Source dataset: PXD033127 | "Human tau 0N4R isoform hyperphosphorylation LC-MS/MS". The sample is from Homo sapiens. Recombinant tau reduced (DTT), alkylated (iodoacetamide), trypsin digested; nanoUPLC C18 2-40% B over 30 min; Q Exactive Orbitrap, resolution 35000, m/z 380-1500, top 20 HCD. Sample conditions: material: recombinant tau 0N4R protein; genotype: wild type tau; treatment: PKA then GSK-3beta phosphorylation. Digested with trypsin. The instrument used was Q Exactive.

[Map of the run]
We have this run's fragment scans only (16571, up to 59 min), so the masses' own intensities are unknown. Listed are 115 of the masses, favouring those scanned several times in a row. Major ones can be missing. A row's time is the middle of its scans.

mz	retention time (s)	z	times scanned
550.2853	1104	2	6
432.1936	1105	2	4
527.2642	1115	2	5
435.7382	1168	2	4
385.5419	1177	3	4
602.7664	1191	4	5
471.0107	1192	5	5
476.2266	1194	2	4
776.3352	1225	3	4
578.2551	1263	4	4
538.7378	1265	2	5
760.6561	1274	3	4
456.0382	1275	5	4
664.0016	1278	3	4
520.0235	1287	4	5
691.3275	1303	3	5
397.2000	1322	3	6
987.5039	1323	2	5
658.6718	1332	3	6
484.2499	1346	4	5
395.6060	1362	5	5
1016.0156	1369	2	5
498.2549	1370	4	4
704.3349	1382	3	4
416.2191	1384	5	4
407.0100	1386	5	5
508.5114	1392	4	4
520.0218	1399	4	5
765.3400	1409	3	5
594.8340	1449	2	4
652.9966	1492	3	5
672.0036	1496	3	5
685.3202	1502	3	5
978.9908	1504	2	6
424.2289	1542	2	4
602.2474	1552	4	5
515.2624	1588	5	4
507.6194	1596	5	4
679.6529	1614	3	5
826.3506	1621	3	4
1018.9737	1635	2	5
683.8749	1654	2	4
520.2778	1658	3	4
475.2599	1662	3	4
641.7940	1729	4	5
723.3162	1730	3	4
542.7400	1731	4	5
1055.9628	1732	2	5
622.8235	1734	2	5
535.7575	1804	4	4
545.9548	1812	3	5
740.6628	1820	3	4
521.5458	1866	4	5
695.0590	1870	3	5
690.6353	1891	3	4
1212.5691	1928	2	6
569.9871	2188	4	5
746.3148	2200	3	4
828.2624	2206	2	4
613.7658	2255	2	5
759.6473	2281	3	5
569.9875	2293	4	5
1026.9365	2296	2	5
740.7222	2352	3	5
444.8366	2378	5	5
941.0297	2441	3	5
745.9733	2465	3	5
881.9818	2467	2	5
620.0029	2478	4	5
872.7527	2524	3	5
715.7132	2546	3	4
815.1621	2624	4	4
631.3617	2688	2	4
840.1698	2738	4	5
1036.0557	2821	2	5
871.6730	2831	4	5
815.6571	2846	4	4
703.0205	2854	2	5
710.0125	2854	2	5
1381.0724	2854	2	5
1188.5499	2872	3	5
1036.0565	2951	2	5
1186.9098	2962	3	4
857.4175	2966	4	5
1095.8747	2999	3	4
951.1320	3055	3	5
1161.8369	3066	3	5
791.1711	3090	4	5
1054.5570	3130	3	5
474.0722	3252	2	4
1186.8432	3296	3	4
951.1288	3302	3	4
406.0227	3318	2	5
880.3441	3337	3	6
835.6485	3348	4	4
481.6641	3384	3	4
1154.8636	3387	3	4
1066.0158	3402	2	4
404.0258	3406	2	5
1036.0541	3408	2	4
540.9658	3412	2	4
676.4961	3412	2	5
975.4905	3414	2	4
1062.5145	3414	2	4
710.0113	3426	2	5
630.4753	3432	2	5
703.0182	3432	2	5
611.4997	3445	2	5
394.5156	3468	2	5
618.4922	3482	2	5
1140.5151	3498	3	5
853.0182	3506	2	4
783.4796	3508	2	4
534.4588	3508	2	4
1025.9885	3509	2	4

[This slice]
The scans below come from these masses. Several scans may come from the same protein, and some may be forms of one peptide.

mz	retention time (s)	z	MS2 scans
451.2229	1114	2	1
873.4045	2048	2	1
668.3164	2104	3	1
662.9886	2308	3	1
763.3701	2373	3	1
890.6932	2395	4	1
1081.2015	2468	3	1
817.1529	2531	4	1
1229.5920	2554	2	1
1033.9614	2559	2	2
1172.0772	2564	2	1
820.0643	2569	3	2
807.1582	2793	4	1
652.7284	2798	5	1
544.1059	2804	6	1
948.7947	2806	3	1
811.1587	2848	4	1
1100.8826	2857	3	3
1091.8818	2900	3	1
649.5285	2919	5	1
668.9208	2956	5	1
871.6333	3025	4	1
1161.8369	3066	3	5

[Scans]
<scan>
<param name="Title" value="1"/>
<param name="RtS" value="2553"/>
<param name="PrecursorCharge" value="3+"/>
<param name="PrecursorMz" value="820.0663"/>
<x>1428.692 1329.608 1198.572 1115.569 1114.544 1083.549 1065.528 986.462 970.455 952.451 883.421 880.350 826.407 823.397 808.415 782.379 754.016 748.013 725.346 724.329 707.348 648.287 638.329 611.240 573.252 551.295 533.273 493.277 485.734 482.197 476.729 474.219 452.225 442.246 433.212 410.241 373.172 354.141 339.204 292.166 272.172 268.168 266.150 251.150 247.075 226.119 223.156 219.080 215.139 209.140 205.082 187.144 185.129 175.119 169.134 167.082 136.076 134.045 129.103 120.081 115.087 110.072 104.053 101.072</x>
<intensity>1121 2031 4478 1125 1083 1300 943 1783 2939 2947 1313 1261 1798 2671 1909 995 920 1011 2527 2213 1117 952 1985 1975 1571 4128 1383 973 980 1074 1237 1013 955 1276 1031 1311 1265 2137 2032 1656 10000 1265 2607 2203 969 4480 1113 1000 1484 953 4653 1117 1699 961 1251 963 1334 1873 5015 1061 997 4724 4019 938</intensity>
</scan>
Interpretation: HLSNVSSTGSIDMVDSPQLATLAD (99%)
Source protein: Microtubule-associated protein tau (MAPT, P10636)
Marked peaks:
101.07	immonium Q
104.05	immonium M
110.07	immonium H
134.05	y1
185.13	LA internal
187.14	TL-CO internal
205.08	y2
215.14	TL internal
219.08	DM-CO internal
223.16	a2
226.12	PQ internal
247.08	DM internal
251.15	b2
339.20	PQL internal
373.17	GSID internal
410.24	PQLA internal
433.21	b9-H2O^2
452.23	b4
476.73	b10-H2O^2
485.73	b10^2
551.30	b5
638.33	b6
707.35	b7-H2O
826.41	b8
883.42	b9
952.45	b10-H2O
970.46	b10
1065.53	b11-H2O
1083.55	b11
1198.57	b12
1329.61	b13
1428.69	b14

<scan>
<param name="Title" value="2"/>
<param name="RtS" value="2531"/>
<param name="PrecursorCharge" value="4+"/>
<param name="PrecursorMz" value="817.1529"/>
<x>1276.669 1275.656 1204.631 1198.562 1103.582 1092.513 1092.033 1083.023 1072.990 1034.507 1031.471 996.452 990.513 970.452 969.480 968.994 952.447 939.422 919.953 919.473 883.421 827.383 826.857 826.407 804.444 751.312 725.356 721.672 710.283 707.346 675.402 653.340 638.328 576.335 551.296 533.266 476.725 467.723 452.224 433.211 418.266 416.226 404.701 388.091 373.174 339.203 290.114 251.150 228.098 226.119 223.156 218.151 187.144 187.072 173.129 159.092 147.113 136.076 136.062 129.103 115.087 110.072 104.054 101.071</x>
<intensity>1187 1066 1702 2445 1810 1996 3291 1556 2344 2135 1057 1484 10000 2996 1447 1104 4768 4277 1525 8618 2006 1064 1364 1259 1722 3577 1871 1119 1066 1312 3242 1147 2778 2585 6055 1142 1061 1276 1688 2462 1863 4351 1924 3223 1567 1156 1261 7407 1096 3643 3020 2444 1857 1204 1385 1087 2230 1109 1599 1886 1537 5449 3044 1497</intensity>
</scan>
Against scan 1, the neutral mass is about 807.41 Da heavier. Recurring here: that scan's b2, b4, b5, b6, b8, b9, b10 and b12.
Interpretation: HLSNVSSTGSIDMVDSPQLATLADEVSASLAK with a sodium ion in place of a proton (+21.982 Da); the site is not settled (90%)
Source protein: Microtubule-associated protein tau (MAPT, P10636)
Marked peaks:
101.07	immonium Q
104.05	immonium M
110.07	immonium H
129.10	y1-H2O
147.11	y1
187.07	AD internal
218.15	y2
223.16	a2
226.12	PQ internal
251.15	b2
339.20	PQL internal
373.17	GSID internal
404.70	b8-H2O^2
418.27	y4
433.21	b9-H2O^2
452.22	b4
476.73	b10-H2O^2
533.27	b11-H2O^2
551.30	b5
576.34	y6
638.33	b6
675.40	y7
707.35	b7-H2O
725.36	b7
804.44	y8
826.41	b8
826.86	b16^2
883.42	b9
919.47	y9
939.42	b18^2
952.45	b10-H2O
968.99	y19^2
970.45	b10
990.51	y10
1031.47	b20^2
1034.51	y20^2
1072.99	b21-H2O^2
1083.02	y21-H2O^2
1092.03	y21^2
1103.58	y11
1198.56	b12
1204.63	y12
1275.66	y13
1276.67	y13 iso1

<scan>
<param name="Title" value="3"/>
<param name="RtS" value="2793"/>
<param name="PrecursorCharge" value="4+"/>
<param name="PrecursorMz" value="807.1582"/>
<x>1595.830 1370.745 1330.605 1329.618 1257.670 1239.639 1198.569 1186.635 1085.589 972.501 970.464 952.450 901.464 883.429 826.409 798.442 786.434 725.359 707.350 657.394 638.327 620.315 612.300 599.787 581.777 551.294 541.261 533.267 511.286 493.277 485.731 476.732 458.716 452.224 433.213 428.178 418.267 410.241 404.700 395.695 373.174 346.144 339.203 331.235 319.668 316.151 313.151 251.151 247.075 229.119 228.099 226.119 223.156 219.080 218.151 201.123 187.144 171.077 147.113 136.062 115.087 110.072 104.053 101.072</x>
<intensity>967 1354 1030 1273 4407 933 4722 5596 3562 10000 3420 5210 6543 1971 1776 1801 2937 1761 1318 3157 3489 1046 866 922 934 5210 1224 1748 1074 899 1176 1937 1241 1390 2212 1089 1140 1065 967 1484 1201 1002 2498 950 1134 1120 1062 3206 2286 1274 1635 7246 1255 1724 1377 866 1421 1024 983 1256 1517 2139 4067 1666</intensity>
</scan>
Against scan 2, the neutral mass is about 39.98 Da lighter. The peaks in common include that scan's b7, b8, b9, b10, b12, y1, y2 and y4.
Interpretation: HLSNVSSTGSIDMVDSPQLATLADEVS(-h2o)ASLAK (75%); else something unlisted (25%)
Source protein: Microtubule-associated protein tau (MAPT, P10636), if the peptide is right
Marked peaks:
101.07	immonium Q
104.05	immonium M
110.07	immonium H
147.11	y1
201.12	y2-NH3
218.15	y2
219.08	DM-CO internal
223.16	a2
226.12	PQ internal
228.10	S(-h2o)AS internal
229.12	ID internal
247.08	DM internal
251.15	b2
313.15	SPQ internal
316.15	SID internal
319.67	b6^2
331.24	y3
339.20	PQL internal
346.14	DMV internal
373.17	GSID internal
404.70	b8-H2O^2
410.24	PQLA internal
418.27	y4
428.18	DSPQ internal
433.21	b9-H2O^2
452.22	b4
476.73	b10-H2O^2
485.73	b10^2
511.29	PQLAT internal
533.27	b11-H2O^2
551.29	b5
599.79	b12^2
620.32	b6-H2O
638.33	b6
657.39	y7
707.35	b7-H2O
725.36	b7
786.43	y8
798.44	y16^2
826.41	b8
883.43	b9
901.46	y9
952.45	b10-H2O
970.46	b10
972.50	y10
1085.59	y11
1186.64	y12
1198.57	b12
1257.67	y13
1329.62	b13
1370.75	y14

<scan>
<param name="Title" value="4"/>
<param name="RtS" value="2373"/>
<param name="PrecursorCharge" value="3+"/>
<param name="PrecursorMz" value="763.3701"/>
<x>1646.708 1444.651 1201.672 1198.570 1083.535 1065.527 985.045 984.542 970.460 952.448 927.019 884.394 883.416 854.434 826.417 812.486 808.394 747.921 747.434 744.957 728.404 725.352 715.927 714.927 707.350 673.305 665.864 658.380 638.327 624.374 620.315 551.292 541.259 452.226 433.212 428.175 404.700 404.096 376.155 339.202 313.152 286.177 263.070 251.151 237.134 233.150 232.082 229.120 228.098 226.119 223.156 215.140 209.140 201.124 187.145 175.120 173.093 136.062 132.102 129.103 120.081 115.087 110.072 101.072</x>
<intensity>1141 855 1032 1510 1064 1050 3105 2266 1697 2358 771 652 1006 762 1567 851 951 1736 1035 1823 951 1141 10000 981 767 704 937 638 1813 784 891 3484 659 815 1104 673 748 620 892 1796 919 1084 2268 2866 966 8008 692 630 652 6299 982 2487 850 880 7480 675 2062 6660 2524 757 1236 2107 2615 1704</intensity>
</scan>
Compared with scan 1, the neutral mass is about 170.09 Da lighter. The peaks in common include scan 1's b4, b5, b6, b8, b9, b10, b11 and b12.
Interpretation: HLSNVSSTGSIDM(ox)VDSPQLATL (99%)
Source protein: Microtubule-associated protein tau (MAPT, P10636)
Marked peaks:
101.07	immonium Q
110.07	immonium H
132.10	y1
173.09	AT internal
201.12	LS internal
215.14	y2-H2O
223.16	a2
226.12	PQ internal
229.12	ID internal
233.15	y2
251.15	b2
263.07	DM(ox) internal
286.18	y3-H2O
313.15	SPQ internal
339.20	PQL internal
376.16	IDM(ox) internal
404.70	b8-H2O^2
428.18	DSPQ internal
433.21	b9-H2O^2
452.23	b4
551.29	b5
620.32	b6-H2O
624.37	y6-H2O
638.33	b6
673.31	b13^2
707.35	b7-H2O
725.35	b7
808.39	b8-H2O
826.42	b8
883.42	b9
952.45	b10-H2O
970.46	b10
1065.53	b11-H2O
1083.54	b11
1198.57	b12

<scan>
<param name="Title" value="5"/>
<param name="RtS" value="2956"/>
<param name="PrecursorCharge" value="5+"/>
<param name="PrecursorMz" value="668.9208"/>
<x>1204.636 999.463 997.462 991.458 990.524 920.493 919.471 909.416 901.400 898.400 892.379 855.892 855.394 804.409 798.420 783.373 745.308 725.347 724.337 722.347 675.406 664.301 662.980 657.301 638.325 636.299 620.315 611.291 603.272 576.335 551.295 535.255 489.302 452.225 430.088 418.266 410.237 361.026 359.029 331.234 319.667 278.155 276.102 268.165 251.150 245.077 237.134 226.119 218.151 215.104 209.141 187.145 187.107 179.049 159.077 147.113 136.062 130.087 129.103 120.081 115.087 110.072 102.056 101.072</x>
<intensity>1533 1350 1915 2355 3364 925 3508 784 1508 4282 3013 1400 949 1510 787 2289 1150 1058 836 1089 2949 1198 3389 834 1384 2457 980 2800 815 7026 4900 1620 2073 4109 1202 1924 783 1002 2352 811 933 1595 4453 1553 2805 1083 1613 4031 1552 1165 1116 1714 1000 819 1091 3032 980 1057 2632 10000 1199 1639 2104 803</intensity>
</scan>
Interpretation: HLSNVSST(ph)GSIDM(ox)VDSPQLATLADEVSASLAK isolated at M+1 (40%); else HLSNVSSTGS(ph)IDM(ox)VDSPQLATLADEVSASLAK isolated at M+1 (35%); else HLSNVSS(ph)TGSIDM(ox)VDSPQLATLADEVSASLAK isolated at M+1 (20%)
Source protein: Microtubule-associated protein tau (MAPT, P10636)
Marked peaks for the leading candidate:
101.07	immonium Q
102.06	immonium E
110.07	immonium H
129.10	y1-H2O
130.09	y1-NH3
147.11	y1
218.15	y2
251.15	b2
319.67	b6^2
331.23	y3
410.24	PQLA internal
418.27	y4
452.23	b4
489.30	y5
551.30	b5
576.34	y6
620.32	b6-H2O
638.33	b6
664.30	b13-H3PO4^2
675.41	y7
919.47	y9
1204.64	y12

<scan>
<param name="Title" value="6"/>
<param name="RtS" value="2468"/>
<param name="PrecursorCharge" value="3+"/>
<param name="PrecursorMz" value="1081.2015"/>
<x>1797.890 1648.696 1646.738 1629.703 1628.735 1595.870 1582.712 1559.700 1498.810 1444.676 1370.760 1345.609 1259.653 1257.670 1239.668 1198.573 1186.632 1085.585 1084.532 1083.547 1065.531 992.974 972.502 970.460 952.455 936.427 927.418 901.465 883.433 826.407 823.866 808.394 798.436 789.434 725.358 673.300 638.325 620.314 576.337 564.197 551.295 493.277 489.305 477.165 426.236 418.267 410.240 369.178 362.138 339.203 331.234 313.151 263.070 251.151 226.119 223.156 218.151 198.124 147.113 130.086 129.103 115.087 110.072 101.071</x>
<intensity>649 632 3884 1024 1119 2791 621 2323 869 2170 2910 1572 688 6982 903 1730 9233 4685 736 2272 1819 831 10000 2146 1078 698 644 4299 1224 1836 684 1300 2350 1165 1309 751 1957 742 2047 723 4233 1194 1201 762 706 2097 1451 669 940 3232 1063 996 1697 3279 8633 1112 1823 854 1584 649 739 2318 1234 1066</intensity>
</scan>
Interpretation: HLSNVSSTGSIDM(ox)VDSPQLATLADE(-h2o)VSASLAK (45%); else HLSNVSSTGSIDM(ox)VDSPQLATLAD(-h2o)EVSASLAK (40%)
Source protein: Microtubule-associated protein tau (MAPT, P10636)
Marked peaks for the leading candidate:
101.07	immonium Q
110.07	immonium H
129.10	y1-H2O
130.09	y1-NH3
147.11	y1
198.12	PQ-CO internal
218.15	y2
223.16	a2
226.12	PQ internal
251.15	b2
263.07	DM(ox) internal
313.15	SPQ internal
331.23	y3
339.20	PQL internal
362.14	DM(ox)V internal
369.18	E(-h2o)VSA internal
410.24	PQLA internal
418.27	y4
426.24	SPQL internal
477.17	DM(ox)VD internal
489.31	y5
551.30	b5
576.34	y6
620.31	b6-H2O
638.33	b6
725.36	b7
789.43	y16-H2O^2
798.44	y16^2
808.39	b8-H2O
823.87	b16^2
826.41	b8
883.43	b9
901.47	y9
927.42	b18-H2O^2
936.43	b18^2
952.46	b10-H2O
970.46	b10
972.50	y10
992.97	b19^2
1065.53	b11-H2O
1083.55	b11
1085.59	y11
1186.63	y12
1198.57	b12
1239.67	y13-H2O
1257.67	y13
1345.61	b13
1370.76	y14
1444.68	b14
1498.81	y15
1559.70	b15
1595.87	y16
1628.74	b16-H2O
1629.70	b16-NH3
1646.74	b16

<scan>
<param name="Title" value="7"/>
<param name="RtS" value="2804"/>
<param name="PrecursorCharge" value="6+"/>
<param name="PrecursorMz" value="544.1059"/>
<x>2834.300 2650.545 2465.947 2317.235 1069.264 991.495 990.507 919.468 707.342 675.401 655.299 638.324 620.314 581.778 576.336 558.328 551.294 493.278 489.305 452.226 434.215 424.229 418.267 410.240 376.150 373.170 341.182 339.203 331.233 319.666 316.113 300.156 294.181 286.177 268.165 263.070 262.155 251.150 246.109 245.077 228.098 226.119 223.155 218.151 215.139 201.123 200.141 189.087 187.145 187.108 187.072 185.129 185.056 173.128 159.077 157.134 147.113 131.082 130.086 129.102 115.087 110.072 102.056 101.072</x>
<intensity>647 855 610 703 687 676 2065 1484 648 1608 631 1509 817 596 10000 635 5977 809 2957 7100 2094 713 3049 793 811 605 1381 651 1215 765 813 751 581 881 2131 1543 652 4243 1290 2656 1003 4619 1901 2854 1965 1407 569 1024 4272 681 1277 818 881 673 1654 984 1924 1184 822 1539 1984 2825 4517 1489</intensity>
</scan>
Relative to scan 4, the neutral mass is about 971.50 Da heavier. Shared peaks include that scan's b2, b4, b5 and b6.
Interpretation: HLSNVSSTGSIDM(ox)VDSPQLATLADEVSASLAK (90%)
Source protein: Microtubule-associated protein tau (MAPT, P10636)
Marked peaks:
101.07	immonium Q
102.06	immonium E
110.07	immonium H
129.10	y1-H2O
130.09	y1-NH3
131.08	TG-CO internal
147.11	y1
157.13	LA-CO internal
159.08	TG internal
185.13	LA internal
187.07	AD internal
187.11	VS internal
187.15	TL-CO internal
189.09	ST internal
200.14	y2-H2O
201.12	y2-NH3
215.14	TL internal
218.15	y2
223.16	a2
226.12	PQ internal
228.10	STG-H2O internal
245.08	DE internal
246.11	STG internal
251.15	b2
263.07	DM(ox) internal
268.17	LAT-H2O internal
286.18	LAT internal
300.16	LAD internal
316.11	ADE internal
319.67	b6^2
331.23	y3
339.20	PQL internal
373.17	GSID internal
410.24	PQLA internal
418.27	y4
424.23	a4
434.22	b4-H2O
452.23	b4
489.31	y5
551.29	b5
558.33	y6-H2O
576.34	y6
620.31	b6-H2O
638.32	b6
675.40	y7
707.34	b7-H2O
919.47	y9
990.51	y10

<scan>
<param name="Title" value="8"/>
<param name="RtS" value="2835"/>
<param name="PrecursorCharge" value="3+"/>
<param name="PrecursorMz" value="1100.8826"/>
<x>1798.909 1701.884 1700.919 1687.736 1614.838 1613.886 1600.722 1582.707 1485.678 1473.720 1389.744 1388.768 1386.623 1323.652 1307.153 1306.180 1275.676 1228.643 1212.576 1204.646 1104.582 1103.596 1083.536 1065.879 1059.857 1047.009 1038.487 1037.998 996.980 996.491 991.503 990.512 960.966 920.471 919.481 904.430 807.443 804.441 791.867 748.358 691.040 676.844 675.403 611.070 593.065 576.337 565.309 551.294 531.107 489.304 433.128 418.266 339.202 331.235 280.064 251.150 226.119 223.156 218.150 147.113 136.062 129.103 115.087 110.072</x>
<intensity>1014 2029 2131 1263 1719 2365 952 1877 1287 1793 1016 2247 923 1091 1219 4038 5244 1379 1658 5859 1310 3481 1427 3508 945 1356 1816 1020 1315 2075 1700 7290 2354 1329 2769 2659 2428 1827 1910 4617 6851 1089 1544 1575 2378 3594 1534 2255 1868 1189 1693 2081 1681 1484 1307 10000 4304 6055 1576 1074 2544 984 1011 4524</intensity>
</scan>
Interpretation: HLSNVSSTGSIDM(cam)VDSPQLATLADEVSASLAK (50%); else HLSNVSSTGSID(cam)MVDSPQLATLADEVSASLAK (25%); else something unlisted (25%)
Source protein: Microtubule-associated protein tau (MAPT, P10636), if the peptide is right
Marked peaks for the leading candidate:
110.07	immonium H
129.10	y1-H2O
147.11	y1
218.15	y2
223.16	a2
226.12	PQ internal
251.15	b2
331.24	y3
339.20	PQL internal
418.27	y4
489.30	y5
551.29	b5
576.34	y6
675.40	y7
791.87	b15-H2O^2
804.44	y8
807.44	y16^2
919.48	y9
990.51	y10
1083.54	b11
1103.60	y11
1204.65	y12
1275.68	y13
1323.65	y26-NH3^2
1386.62	b13
1388.77	y14
1473.72	y29-NH3^2
1582.71	b15-H2O
1600.72	b15
1613.89	y16
1700.92	y17
1798.91	y18-NH3

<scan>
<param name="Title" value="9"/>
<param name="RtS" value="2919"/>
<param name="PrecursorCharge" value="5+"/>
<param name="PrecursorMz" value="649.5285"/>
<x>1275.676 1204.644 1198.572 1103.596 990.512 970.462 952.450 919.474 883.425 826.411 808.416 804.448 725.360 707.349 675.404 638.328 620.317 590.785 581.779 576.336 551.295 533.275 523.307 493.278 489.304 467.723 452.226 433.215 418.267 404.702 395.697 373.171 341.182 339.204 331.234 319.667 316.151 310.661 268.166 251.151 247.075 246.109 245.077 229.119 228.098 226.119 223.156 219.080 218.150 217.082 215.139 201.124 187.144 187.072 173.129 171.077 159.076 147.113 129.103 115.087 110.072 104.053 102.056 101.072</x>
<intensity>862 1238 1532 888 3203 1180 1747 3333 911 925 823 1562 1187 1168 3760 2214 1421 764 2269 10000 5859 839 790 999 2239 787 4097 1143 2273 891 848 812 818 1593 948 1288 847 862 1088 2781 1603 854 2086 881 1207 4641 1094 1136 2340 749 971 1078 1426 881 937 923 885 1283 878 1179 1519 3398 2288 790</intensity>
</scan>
Against scan 7, the neutral mass is about 15.99 Da lighter. Shared peaks include that scan's y2, y3, y4, y5, y6, y7, y9 and y10.
Interpretation: HLSNVSSTGSIDMVDSPQLATLADEVSASLAK (99%)
Source protein: Microtubule-associated protein tau (MAPT, P10636)
Marked peaks:
101.07	immonium Q
102.06	immonium E
104.05	immonium M
110.07	immonium H
129.10	y1-H2O
147.11	y1
159.08	TG internal
187.07	AD internal
187.14	TL-CO internal
201.12	y2-NH3
215.14	TL internal
217.08	DE-CO internal
218.15	y2
219.08	DM-CO internal
223.16	a2
226.12	PQ internal
228.10	STG-H2O internal
229.12	ID internal
245.08	DE internal
246.11	STG internal
247.08	DM internal
251.15	b2
310.66	b6-H2O^2
316.15	SID internal
319.67	b6^2
331.23	y3
339.20	PQL internal
373.17	GSID internal
404.70	b8-H2O^2
418.27	y4
433.22	b9-H2O^2
452.23	b4
489.30	y5
551.30	b5
576.34	y6
590.79	b12-H2O^2
620.32	b6-H2O
638.33	b6
675.40	y7
707.35	b7-H2O
725.36	b7
804.45	y8
826.41	b8
883.43	b9
919.47	y9
952.45	b10-H2O
970.46	b10
990.51	y10
1103.60	y11
1198.57	b12
1204.64	y12
1275.68	y13

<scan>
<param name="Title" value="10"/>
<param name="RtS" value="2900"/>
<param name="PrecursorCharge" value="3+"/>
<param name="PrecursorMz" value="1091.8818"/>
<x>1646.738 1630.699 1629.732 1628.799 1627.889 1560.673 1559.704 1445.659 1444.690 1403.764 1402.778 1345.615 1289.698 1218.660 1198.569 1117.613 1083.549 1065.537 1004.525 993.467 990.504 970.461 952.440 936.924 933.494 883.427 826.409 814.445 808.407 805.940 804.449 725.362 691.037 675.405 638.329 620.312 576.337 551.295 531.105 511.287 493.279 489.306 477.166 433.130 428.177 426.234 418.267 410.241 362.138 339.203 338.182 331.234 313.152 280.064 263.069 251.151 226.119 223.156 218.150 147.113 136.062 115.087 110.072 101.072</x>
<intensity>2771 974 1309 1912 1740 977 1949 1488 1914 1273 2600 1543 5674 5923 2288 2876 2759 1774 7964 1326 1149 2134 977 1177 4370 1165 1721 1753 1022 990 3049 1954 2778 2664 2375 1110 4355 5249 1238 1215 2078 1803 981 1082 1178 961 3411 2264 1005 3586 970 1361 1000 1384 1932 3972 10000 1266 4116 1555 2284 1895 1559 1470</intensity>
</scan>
Interpretation: not identified

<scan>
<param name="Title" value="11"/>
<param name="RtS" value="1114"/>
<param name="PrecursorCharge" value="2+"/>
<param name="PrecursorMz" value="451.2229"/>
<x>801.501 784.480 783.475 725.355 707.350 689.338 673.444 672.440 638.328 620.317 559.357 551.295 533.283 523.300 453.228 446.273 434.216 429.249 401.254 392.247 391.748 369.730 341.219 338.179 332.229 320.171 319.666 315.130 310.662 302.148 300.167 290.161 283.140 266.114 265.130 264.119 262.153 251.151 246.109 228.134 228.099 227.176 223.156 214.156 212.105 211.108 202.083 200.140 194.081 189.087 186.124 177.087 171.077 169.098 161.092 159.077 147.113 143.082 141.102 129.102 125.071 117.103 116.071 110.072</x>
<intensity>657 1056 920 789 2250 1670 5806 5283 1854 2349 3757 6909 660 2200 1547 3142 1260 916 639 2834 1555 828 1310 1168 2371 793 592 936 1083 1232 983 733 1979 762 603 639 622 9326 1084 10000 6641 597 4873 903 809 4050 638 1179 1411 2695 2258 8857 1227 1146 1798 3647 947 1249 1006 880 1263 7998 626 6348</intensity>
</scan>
Relative to scan 1, the neutral mass is about 1556.75 Da lighter. The peaks in common include scan 1's b2, b5 and b6.
Interpretation: HLSNVSSTG (98%)
Source protein: Microtubule-associated protein tau (MAPT, P10636)
Marked peaks:
110.07	immonium H
159.08	y2-H2O
177.09	y2
223.16	a2
246.11	y3-H2O
251.15	b2
264.12	y3
310.66	b6-H2O^2
319.67	b6^2
320.17	b3-H2O
338.18	b3
434.22	b4-H2O
523.30	a5
533.28	b5-H2O
551.30	b5
620.32	b6-H2O
638.33	b6
707.35	b7-H2O
725.36	b7

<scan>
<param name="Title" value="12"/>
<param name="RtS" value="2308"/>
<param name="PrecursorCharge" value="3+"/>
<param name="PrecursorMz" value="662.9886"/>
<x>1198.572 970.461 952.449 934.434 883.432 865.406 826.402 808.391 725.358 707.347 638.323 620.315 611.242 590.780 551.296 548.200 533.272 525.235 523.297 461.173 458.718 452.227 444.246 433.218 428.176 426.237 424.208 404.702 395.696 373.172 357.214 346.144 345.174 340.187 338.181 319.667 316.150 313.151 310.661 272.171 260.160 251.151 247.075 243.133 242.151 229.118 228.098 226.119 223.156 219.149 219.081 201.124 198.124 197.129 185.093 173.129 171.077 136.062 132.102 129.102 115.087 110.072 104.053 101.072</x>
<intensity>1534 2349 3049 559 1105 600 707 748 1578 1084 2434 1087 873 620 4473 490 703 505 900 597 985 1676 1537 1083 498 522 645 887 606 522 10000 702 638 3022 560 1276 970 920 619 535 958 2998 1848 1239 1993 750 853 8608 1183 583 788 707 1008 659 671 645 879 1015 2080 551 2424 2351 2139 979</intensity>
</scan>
Against scan 1, the neutral mass is about 471.23 Da lighter. Shared peaks include that scan's b2, b4, b5, b6, b8, b9, b10 and b12.
Interpretation: HLSNVSSTGSIDMVDSPQL (99%)
Source protein: Microtubule-associated protein tau (MAPT, P10636)
Marked peaks:
101.07	immonium Q
104.05	immonium M
110.07	immonium H
132.10	y1
173.13	LS-CO internal
185.09	SP internal
198.12	PQ-CO internal
201.12	LS internal
219.08	DM-CO internal
223.16	a2
226.12	PQ internal
229.12	ID internal
242.15	y2-H2O
243.13	y2-NH3
247.08	DM internal
251.15	b2
260.16	y2
310.66	b6-H2O^2
313.15	SPQ internal
316.15	SID internal
319.67	b6^2
338.18	b3
340.19	y3-NH3
346.14	DMV internal
357.21	y3
373.17	GSID internal
404.70	b8-H2O^2
426.24	y4-H2O
428.18	DSPQ internal
444.25	y4
452.23	b4
461.17	DMVD internal
523.30	a5
533.27	b11-H2O^2
551.30	b5
590.78	b12-H2O^2
620.32	b6-H2O
638.32	b6
707.35	b7-H2O
725.36	b7
808.39	b8-H2O
826.40	b8
883.43	b9
952.45	b10-H2O
970.46	b10
1198.57	b12

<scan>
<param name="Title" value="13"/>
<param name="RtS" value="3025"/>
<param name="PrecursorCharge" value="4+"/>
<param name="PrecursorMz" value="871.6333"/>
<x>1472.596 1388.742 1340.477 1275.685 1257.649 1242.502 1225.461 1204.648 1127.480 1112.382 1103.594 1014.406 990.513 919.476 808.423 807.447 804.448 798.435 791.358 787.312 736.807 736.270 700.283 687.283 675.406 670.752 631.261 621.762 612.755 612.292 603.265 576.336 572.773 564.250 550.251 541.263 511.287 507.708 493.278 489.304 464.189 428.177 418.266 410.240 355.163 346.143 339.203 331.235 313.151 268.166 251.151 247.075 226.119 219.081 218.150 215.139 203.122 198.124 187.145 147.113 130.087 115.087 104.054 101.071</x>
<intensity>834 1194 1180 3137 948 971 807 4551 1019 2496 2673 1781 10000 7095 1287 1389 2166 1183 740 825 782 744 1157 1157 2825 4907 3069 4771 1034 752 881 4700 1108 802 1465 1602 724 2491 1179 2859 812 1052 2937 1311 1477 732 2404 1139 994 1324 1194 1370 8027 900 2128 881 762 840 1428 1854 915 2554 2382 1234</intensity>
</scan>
Interpretation: HLS(ph)NVS(ph)ST(ph)GSIDMVDSPQLATLADEVSASLAK (35%); else HLS(ph)NVS(ph)STGS(ph)IDMVDSPQLATLADEVSASLAK (20%); else HLS(ph)NVSS(ph)T(ph)GSIDMVDSPQLATLADEVSASLAK (15%); else HLS(ph)NVSS(ph)TGS(ph)IDMVDSPQLATLADEVSASLAK (10%); else something unlisted (20%)
Source protein: Microtubule-associated protein tau (MAPT, P10636)
Marked peaks for the leading candidate:
101.07	immonium Q
104.05	immonium M
130.09	y1-NH3
147.11	y1
187.15	TL-CO internal
198.12	PQ-CO internal
215.14	TL internal
218.15	y2
219.08	DM-CO internal
226.12	PQ internal
247.08	DM internal
251.15	b2
313.15	SPQ internal
331.24	y3
339.20	PQL internal
346.14	DMV internal
410.24	PQLA internal
418.27	y4
428.18	DSPQ internal
489.30	y5
511.29	PQLAT internal
576.34	y6
603.27	a5
631.26	b5
670.75	b12-H3PO4^2
675.41	y7
700.28	b6-H3PO4
736.27	b13-H3PO4^2
787.31	b7-H3PO4
798.44	y16-H2O^2
804.45	y8
807.45	y16^2
919.48	y9
990.51	y10
1103.59	y11
1112.38	b10-H3PO4
1204.65	y12
1225.46	b11-H3PO4
1275.69	y13

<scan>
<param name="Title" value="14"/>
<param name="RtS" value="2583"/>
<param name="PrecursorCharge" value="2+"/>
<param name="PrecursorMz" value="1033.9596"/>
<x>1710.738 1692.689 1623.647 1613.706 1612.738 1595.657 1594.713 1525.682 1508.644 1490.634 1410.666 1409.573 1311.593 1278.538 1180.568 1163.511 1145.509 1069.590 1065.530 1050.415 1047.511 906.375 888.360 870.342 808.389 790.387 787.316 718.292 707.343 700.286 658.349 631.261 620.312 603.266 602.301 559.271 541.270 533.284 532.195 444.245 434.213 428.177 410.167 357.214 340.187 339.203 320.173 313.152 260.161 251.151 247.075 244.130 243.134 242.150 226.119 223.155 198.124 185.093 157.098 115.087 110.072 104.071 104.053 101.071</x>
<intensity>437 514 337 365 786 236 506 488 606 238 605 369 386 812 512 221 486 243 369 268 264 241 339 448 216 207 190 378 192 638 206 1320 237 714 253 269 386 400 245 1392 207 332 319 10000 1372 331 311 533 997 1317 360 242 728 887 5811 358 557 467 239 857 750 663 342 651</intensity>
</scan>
Against scan 12, the neutral mass is about 79.96 Da heavier. Shared peaks include scan 12's b2, y2, y3 and y4. Moved by the same mass: scan 12's b4 to 532.20, b5 to 631.26, b6 to 718.29, b8 to 906.38, b10 to 1050.42.
Interpretation: HLS(ph)NVSSTGSIDMVDSPQL (99%)
Source protein: Microtubule-associated protein tau (MAPT, P10636)
Marked peaks:
101.07	immonium Q
104.05	immonium M
110.07	immonium H
157.10	SP-CO internal
185.09	SP internal
198.12	PQ-CO internal
223.16	a2
226.12	PQ internal
242.15	y2-H2O
243.13	y2-NH3
247.08	DM internal
251.15	b2
260.16	y2
313.15	SPQ internal
320.17	b3-H3PO4
339.20	y3-H2O
340.19	y3-NH3
357.21	y3
428.18	DSPQ internal
434.21	b4-H3PO4
444.25	y4
532.20	b4
533.28	b5-H3PO4
559.27	y5
603.27	a5
620.31	b6-H3PO4
631.26	b5
658.35	y6
700.29	b6-H2O
707.34	b7-H3PO4
718.29	b6
787.32	b7-H2O
808.39	b8-H3PO4
888.36	b8-H2O
906.38	b8
1050.42	b10
1065.53	b11-H3PO4
1145.51	b11-H2O
1163.51	b11
1180.57	b12-H3PO4
1278.54	b12
1311.59	b13-H3PO4
1409.57	b13
1410.67	b14-H3PO4
1490.63	b14-H2O
1508.64	b14
1525.68	b15-H3PO4
1612.74	b16-H3PO4
1692.69	b16-H2O

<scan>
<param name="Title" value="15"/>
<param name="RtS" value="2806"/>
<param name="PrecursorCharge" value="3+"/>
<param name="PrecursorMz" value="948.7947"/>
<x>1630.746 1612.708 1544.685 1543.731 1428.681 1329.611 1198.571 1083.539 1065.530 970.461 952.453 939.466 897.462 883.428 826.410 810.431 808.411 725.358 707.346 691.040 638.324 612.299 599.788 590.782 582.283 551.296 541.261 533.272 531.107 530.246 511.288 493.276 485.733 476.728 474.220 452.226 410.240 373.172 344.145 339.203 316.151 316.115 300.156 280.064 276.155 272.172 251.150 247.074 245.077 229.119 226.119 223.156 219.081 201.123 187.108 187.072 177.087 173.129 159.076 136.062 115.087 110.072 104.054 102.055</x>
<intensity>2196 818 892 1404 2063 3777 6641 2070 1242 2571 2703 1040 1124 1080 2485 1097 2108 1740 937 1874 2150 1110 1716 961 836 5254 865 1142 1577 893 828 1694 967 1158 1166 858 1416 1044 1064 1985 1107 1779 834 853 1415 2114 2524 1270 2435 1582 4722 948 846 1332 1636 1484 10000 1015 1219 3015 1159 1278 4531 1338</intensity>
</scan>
Relative to scan 1, this peptide measures about 386.19 Da heavier. The peaks in common include that scan's b8, b9, b10, b10^2, b11, b12, b13 and b14.
Interpretation: HLSNVSSTGSIDMVDSPQLATLADEVSA (99%)
Source protein: Microtubule-associated protein tau (MAPT, P10636)
Marked peaks:
102.06	immonium E
104.05	immonium M
110.07	immonium H
159.08	y2-H2O
173.13	LS-CO internal
177.09	y2
187.07	AD internal
187.11	VS internal
201.12	LS internal
219.08	DM-CO internal
223.16	a2
226.12	PQ internal
229.12	ID internal
245.08	DE internal
247.07	DM internal
251.15	b2
276.16	y3
300.16	LAD internal
316.12	ADE internal
316.15	SID internal
339.20	PQL internal
344.15	DEV internal
373.17	GSID internal
410.24	PQLA internal
452.23	b4
476.73	b10-H2O^2
485.73	b10^2
511.29	PQLAT internal
533.27	b11-H2O^2
551.30	b5
590.78	b12-H2O^2
599.79	b12^2
638.32	b6
707.35	b7-H2O
725.36	b7
826.41	b8
883.43	b9
952.45	b10-H2O
970.46	b10
1065.53	b11-H2O
1083.54	b11
1198.57	b12
1329.61	b13
1428.68	b14
1630.75	b16

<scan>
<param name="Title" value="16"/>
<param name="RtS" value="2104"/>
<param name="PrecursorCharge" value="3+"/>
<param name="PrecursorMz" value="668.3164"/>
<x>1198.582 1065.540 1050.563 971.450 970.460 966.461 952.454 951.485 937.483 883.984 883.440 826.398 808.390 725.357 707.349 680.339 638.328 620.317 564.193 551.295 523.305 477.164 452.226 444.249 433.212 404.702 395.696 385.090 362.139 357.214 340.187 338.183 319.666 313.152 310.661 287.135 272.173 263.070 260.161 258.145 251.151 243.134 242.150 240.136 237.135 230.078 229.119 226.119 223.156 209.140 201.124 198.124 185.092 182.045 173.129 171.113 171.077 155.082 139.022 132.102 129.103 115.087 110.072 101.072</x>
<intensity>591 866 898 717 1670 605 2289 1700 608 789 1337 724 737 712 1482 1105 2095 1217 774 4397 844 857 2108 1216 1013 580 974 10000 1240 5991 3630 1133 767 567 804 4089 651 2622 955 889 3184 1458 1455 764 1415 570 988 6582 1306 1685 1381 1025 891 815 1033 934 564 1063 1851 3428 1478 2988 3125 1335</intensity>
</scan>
Against scan 12, the neutral mass is about 15.98 Da heavier. Recurring here: that scan's b6^2, b7, b10, b12, y1, y2, y3 and y4.
Interpretation: HLSNVSSTGSIDM(ox)VDSPQL (99%)
Source protein: Microtubule-associated protein tau (MAPT, P10636)
Marked peaks:
101.07	immonium Q
110.07	immonium H
132.10	y1
173.13	LS-CO internal
185.09	SP internal
198.12	PQ-CO internal
201.12	LS internal
223.16	a2
226.12	PQ internal
229.12	ID internal
240.14	GSI-H2O internal
242.15	y2-H2O
243.13	y2-NH3
251.15	b2
258.15	GSI internal
260.16	y2
263.07	DM(ox) internal
310.66	b6-H2O^2
313.15	SPQ internal
319.67	b6^2
338.18	b3
340.19	y3-NH3
357.21	y3
362.14	DM(ox)V internal
404.70	b8-H2O^2
433.21	b9-H2O^2
444.25	y4
452.23	b4
477.16	DM(ox)VD internal
551.30	b5
620.32	b6-H2O
638.33	b6
707.35	b7-H2O
725.36	b7
808.39	b8-H2O
952.45	b10-H2O
970.46	b10
1065.54	b11-H2O
1198.58	b12

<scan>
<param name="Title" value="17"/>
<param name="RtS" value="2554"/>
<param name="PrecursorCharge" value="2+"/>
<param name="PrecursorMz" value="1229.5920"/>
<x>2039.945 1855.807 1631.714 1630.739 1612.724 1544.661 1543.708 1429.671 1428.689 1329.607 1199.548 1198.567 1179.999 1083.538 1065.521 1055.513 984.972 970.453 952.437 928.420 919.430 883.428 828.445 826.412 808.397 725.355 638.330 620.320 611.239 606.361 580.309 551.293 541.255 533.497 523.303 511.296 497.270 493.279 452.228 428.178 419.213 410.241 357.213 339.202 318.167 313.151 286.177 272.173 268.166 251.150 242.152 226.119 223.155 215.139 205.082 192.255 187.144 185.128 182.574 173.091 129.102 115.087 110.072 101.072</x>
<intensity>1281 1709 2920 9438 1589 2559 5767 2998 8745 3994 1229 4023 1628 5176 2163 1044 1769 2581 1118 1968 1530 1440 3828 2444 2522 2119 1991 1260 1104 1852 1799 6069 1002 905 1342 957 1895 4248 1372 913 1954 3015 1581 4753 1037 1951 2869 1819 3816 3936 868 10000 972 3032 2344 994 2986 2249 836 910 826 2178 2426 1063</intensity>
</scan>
The same neutral mass as scan 1, in a different charge state and at about the same time. The peaks in common include that scan's b8, b9, b10, b11, b12, b13, b14 and y2.
Interpretation: HLSNVSSTGSIDMVDSPQLATLAD (99%)
Source protein: Microtubule-associated protein tau (MAPT, P10636)
Marked peaks:
101.07	immonium Q
110.07	immonium H
173.09	AT internal
185.13	LA internal
187.14	TL-CO internal
205.08	y2
215.14	TL internal
223.16	a2
226.12	PQ internal
242.15	QL internal
251.15	b2
268.17	LAT-H2O internal
286.18	LAT internal
313.15	SPQ internal
318.17	y3
339.20	PQL internal
357.21	ATLA internal
410.24	PQLA internal
419.21	y4
428.18	DSPQ internal
452.23	b4
523.30	a5
551.29	b5
620.32	b6-H2O
638.33	b6
725.36	b7
808.40	b8-H2O
826.41	b8
828.45	y8
883.43	b9
919.43	b18-H2O^2
928.42	b18^2
952.44	b10-H2O
970.45	b10
984.97	b19^2
1065.52	b11-H2O
1083.54	b11
1198.57	b12
1329.61	b13
1428.69	b14
1543.71	b15
1612.72	b16-H2O
1630.74	b16
2039.95	b20

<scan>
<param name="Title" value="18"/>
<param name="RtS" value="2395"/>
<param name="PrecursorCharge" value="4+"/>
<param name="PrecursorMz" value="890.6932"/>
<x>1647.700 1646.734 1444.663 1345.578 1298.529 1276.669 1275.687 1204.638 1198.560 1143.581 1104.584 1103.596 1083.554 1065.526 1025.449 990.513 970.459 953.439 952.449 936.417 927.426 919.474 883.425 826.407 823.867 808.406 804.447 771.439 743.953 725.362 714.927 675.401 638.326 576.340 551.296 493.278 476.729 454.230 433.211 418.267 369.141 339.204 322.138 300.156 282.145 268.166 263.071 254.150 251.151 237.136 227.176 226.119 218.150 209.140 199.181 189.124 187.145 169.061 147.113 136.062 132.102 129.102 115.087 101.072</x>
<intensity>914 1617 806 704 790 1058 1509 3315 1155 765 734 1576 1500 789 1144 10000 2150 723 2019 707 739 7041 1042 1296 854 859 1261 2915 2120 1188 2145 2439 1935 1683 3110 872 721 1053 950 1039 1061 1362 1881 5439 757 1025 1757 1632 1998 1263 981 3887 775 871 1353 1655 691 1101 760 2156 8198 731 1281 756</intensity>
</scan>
Interpretation: HLSNVSSTGSIDM(ox)VDSPQLATLADEVSASLAKQ(deam)GL isolated at M+1 (90%)
Source protein: Microtubule-associated protein tau (MAPT, P10636)
Marked peaks:
101.07	immonium Q
132.10	y1
189.12	y2
251.15	b2
300.16	y3-H2O
339.20	PQL internal
433.21	b9-H2O^2
476.73	b10-H2O^2
551.30	b5
638.33	b6
725.36	b7
808.41	b8-H2O
823.87	b16^2
826.41	b8
883.43	b9
927.43	b18-H2O^2
936.42	b18^2
952.45	b10-H2O
953.44	b10-NH3
970.46	b10
1065.53	b11-H2O
1083.55	b11
1103.60	y11
1198.56	b12
1444.66	b14
1646.73	b16

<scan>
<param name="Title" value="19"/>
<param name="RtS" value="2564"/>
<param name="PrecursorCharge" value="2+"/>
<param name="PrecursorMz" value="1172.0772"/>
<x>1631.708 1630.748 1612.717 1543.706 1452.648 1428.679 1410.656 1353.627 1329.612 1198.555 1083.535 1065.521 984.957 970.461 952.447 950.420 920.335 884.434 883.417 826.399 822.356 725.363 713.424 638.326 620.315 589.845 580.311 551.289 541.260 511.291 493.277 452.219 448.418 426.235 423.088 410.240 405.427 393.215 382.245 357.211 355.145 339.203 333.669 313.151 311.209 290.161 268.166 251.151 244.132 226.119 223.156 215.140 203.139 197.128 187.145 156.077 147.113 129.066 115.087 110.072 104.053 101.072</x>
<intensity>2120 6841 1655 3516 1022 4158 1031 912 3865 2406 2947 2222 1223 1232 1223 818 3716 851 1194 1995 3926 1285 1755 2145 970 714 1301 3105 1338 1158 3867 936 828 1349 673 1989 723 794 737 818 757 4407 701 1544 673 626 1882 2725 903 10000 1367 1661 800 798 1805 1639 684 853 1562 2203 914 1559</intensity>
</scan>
Relative to scan 17, the neutral mass is about 115.03 Da lighter. The peaks in common include that scan's b10, b11, b12, b13, b14, b15, b16 and b19^2. Shifted by that mass: that scan's y3 to 203.14 (y2 here), y8 to 713.42 (y7 here).
Interpretation: HLSNVSSTGSIDMVDSPQLATLA (99%)
Source protein: Microtubule-associated protein tau (MAPT, P10636)
Marked peaks:
101.07	immonium Q
104.05	immonium M
110.07	immonium H
187.15	TL-CO internal
197.13	TL-H2O internal
203.14	y2
215.14	TL internal
223.16	a2
226.12	PQ internal
251.15	b2
313.15	SPQ internal
339.20	PQL internal
357.21	y4-H2O
410.24	PQLA internal
426.24	SPQL internal
452.22	b4
511.29	PQLAT internal
551.29	b5
620.32	b6-H2O
638.33	b6
713.42	y7
725.36	b7
826.40	b8
883.42	b9
952.45	b10-H2O
970.46	b10
984.96	b19^2
1065.52	b11-H2O
1083.54	b11
1198.56	b12
1329.61	b13
1410.66	b14-H2O
1428.68	b14
1543.71	b15
1612.72	b16-H2O
1630.75	b16

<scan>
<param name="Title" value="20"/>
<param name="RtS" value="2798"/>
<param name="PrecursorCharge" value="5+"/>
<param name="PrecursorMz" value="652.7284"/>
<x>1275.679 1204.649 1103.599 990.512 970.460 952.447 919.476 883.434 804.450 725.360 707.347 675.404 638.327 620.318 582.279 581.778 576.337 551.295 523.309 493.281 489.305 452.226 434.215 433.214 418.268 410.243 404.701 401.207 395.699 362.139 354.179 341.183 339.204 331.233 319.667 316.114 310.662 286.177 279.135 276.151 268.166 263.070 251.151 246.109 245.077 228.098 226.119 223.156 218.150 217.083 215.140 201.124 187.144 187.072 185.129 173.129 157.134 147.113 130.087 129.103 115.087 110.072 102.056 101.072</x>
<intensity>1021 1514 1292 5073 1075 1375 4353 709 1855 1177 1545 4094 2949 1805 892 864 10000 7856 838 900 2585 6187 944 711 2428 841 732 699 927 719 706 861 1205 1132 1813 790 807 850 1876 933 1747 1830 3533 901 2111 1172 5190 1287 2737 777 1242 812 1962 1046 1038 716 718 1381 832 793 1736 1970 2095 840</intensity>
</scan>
Same neutral mass as scan 7, at another charge and at about the same time. Shared peaks include scan 7's y2, y3, y4, y5, y6, y7, y9 and y10.
Interpretation: HLSNVSSTGSIDM(ox)VDSPQLATLADEVSASLAK (98%)
Source protein: Microtubule-associated protein tau (MAPT, P10636)
Marked peaks:
101.07	immonium Q
102.06	immonium E
110.07	immonium H
129.10	y1-H2O
130.09	y1-NH3
147.11	y1
157.13	LA-CO internal
185.13	LA internal
187.07	AD internal
187.14	TL-CO internal
201.12	y2-NH3
215.14	TL internal
217.08	DE-CO internal
218.15	y2
223.16	a2
226.12	PQ internal
228.10	STG-H2O internal
245.08	DE internal
246.11	STG internal
251.15	b2
263.07	DM(ox) internal
268.17	LAT-H2O internal
276.15	b5^2
286.18	LAT internal
310.66	b6-H2O^2
316.11	ADE internal
319.67	b6^2
331.23	y3
339.20	PQL internal
354.18	b7-H2O^2
362.14	DM(ox)V internal
401.21	TLAD internal
404.70	b8-H2O^2
410.24	PQLA internal
418.27	y4
433.21	b9-H2O^2
434.22	b4-H2O
452.23	b4
489.31	y5
551.30	b5
576.34	y6
620.32	b6-H2O
638.33	b6
675.40	y7
707.35	b7-H2O
725.36	b7
804.45	y8
883.43	b9
919.48	y9
952.45	b10-H2O
970.46	b10
990.51	y10
1103.60	y11
1204.65	y12
1275.68	y13

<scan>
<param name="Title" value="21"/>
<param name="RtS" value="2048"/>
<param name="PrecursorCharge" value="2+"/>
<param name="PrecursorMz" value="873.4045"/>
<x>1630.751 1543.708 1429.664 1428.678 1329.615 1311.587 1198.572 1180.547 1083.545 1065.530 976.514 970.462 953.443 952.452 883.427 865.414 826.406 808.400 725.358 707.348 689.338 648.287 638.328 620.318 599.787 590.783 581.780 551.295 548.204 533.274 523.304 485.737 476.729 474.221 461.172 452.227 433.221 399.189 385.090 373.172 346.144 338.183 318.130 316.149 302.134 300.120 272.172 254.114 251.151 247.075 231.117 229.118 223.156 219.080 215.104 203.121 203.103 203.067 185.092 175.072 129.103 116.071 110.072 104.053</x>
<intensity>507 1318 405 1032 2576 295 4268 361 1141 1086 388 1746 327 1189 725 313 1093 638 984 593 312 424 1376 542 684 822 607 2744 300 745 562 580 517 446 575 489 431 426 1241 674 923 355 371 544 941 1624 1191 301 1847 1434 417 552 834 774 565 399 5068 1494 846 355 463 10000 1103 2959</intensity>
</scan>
Against scan 12, the neutral mass is about 241.15 Da lighter. Recurring here: scan 12's b4, b5, b6, b7, b8, b9, b10 and b12. Moved by the same mass: scan 12's y4 to 203.10 (y2 here).
Interpretation: HLSNVSSTGSIDMVDSP (99%)
Source protein: Microtubule-associated protein tau (MAPT, P10636)
Marked peaks:
104.05	immonium M
110.07	immonium H
116.07	y1
175.07	SS internal
185.09	y2-H2O
203.07	DS internal
203.10	y2
203.12	MV-CO internal
215.10	VD internal
219.08	DM-CO internal
223.16	a2
229.12	ID internal
231.12	MV internal
247.08	DM internal
251.15	b2
300.12	y3-H2O
302.13	VDS internal
316.15	SID internal
318.13	y3
338.18	b3
346.14	DMV internal
373.17	GSID internal
399.19	y4-H2O
452.23	b4
461.17	DMVD internal
476.73	b10-H2O^2
485.74	b10^2
523.30	a5
551.30	b5
590.78	b12-H2O^2
599.79	b12^2
620.32	b6-H2O
638.33	b6
707.35	b7-H2O
725.36	b7
808.40	b8-H2O
826.41	b8
865.41	b9-H2O
883.43	b9
952.45	b10-H2O
953.44	b10-NH3
970.46	b10
1065.53	b11-H2O
1083.55	b11
1198.57	b12
1329.62	b13
1428.68	b14
1543.71	b15
1630.75	b16

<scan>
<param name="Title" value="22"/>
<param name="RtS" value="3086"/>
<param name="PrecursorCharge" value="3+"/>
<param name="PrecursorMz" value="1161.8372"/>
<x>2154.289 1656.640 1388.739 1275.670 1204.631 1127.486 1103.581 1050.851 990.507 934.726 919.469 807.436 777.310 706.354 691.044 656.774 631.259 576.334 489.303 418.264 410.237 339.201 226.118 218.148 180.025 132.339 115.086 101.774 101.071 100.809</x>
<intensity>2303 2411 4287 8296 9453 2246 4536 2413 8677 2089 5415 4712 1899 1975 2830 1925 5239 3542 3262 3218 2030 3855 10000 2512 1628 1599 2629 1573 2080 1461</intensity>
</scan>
Interpretation: HLS(ph)NVSSTGS(ph)IDMVDS(ph)PQLATLADEVSASLAK (15%); else HLS(ph)NVSST(ph)GSIDMVDS(ph)PQLATLADEVSASLAK (15%); else HLS(ph)NVSS(ph)TGSIDMVDS(ph)PQLATLADEVSASLAK (10%); else HLS(ph)NVS(ph)STGSIDMVDS(ph)PQLATLADEVSASLAK (10%); else something unlisted (50%)
Source protein: Microtubule-associated protein tau (MAPT, P10636), if the peptide is right
Marked peaks for the leading candidate:
101.07	immonium Q
218.15	y2
226.12	PQ internal
339.20	PQL internal
410.24	PQLA internal
418.26	y4
489.30	y5
576.33	y6
631.26	b5
807.44	y16^2
919.47	y9
990.51	y10
1103.58	y11
1204.63	y12
1275.67	y13
1388.74	y14

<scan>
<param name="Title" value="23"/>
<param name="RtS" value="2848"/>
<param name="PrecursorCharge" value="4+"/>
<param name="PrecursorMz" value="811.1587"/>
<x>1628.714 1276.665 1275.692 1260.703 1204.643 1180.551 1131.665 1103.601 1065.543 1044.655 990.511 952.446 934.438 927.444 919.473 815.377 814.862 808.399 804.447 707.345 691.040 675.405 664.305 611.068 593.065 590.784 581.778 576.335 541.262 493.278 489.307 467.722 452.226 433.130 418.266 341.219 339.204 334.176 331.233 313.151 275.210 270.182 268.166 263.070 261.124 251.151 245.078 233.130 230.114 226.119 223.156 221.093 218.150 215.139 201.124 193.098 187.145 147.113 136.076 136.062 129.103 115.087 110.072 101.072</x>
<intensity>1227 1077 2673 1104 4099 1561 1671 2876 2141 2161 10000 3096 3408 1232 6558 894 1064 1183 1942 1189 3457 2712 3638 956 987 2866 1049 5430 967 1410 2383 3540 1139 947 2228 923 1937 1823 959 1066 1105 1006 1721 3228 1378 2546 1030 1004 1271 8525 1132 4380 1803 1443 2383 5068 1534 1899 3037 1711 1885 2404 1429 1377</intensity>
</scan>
Interpretation: HLSNVS(-h2o)STGSIDM(ox)VDSPQLATLADEVSASLAK (30%); else HLSNVSS(-h2o)TGSIDM(ox)VDSPQLATLADEVSASLAK (30%); else HLSNVSSTGS(-h2o)IDM(ox)VDSPQLATLADEVSASLAK (20%); else HLSNVSST(-h2o)GSIDM(ox)VDSPQLATLADEVSASLAK (5%); else something unlisted (15%)
Source protein: Microtubule-associated protein tau (MAPT, P10636)
Marked peaks for the leading candidate:
101.07	immonium Q
110.07	immonium H
129.10	y1-H2O
147.11	y1
187.15	TL-CO internal
201.12	y2-NH3
215.14	TL internal
218.15	y2
223.16	a2
226.12	PQ internal
245.08	DE internal
251.15	b2
263.07	DM(ox) internal
313.15	SPQ internal
331.23	y3
339.20	PQL internal
418.27	y4
452.23	b4
467.72	b10-H2O^2
489.31	y5
576.34	y6
581.78	b12-H2O^2
590.78	b12^2
664.31	b13^2
675.41	y7
707.35	b7
804.45	y8
808.40	b8
814.86	b16^2
919.47	y9
934.44	b10-H2O
952.45	b10
990.51	y10
1065.54	b11
1103.60	y11
1180.55	b12
1204.64	y12
1275.69	y13
1628.71	b16

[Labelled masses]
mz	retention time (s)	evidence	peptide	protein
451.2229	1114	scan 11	HLSNVSSTG	MAPT
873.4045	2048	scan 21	HLSNVSSTGSIDMVDSP	MAPT
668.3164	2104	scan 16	HLSNVSSTGSIDM(ox)VDSPQL	MAPT
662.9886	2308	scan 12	HLSNVSSTGSIDMVDSPQL	MAPT
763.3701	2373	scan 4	HLSNVSSTGSIDM(ox)VDSPQLATL	MAPT
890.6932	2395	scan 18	HLSNVSSTGSIDM(ox)VDSPQLATLADEVSASLAKQ(deam)GL isolated at M+1	MAPT
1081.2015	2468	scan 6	HLSNVSSTGSIDM(ox)VDSPQLATLADE(-h2o)VSASLAK (site uncertain)	MAPT
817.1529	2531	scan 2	HLSNVSSTGSIDMVDSPQLATLADEVSASLAK, carrying a sodium ion in place of a proton (+21.982 Da) at an undetermined site	MAPT
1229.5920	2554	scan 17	HLSNVSSTGSIDMVDSPQLATLAD	MAPT
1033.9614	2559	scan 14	HLS(ph)NVSSTGSIDMVDSPQL	MAPT
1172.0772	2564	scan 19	HLSNVSSTGSIDMVDSPQLATLA	MAPT
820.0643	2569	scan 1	HLSNVSSTGSIDMVDSPQLATLAD	MAPT
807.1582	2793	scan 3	HLSNVSSTGSIDMVDSPQLATLADEVS(-h2o)ASLAK (uncertain)	MAPT, if the peptide is right
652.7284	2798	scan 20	HLSNVSSTGSIDM(ox)VDSPQLATLADEVSASLAK	MAPT
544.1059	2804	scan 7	HLSNVSSTGSIDM(ox)VDSPQLATLADEVSASLAK	MAPT
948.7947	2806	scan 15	HLSNVSSTGSIDMVDSPQLATLADEVSA	MAPT
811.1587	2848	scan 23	HLSNVS(-h2o)STGSIDM(ox)VDSPQLATLADEVSASLAK (site uncertain)	MAPT
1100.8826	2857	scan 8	HLSNVSSTGSIDM(cam)VDSPQLATLADEVSASLAK (only a guess)	MAPT, if the peptide is right
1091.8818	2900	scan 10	unknown	-
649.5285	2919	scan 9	HLSNVSSTGSIDMVDSPQLATLADEVSASLAK	MAPT
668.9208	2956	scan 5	HLSNVSST(ph)GSIDM(ox)VDSPQLATLADEVSASLAK isolated at M+1 (site uncertain)	MAPT
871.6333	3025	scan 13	HLS(ph)NVS(ph)ST(ph)GSIDMVDSPQLATLADEVSASLAK (site uncertain)	MAPT
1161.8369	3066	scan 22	HLS(ph)NVSSTGS(ph)IDMVDS(ph)PQLATLADEVSASLAK (only a guess)	MAPT, if the peptide is right

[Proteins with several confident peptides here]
- Scans 1, 2, 4, 5, 6, 7, 9, 11, 12, 13, 14, 15, 16, 17, 18, 19, 20, 21 and 23: 9 peptides of Microtubule-associated protein tau (MAPT, P10636). These scans cover residues 724-758 of its 758 residues. Scans 3, 8 and 22 may belong here too.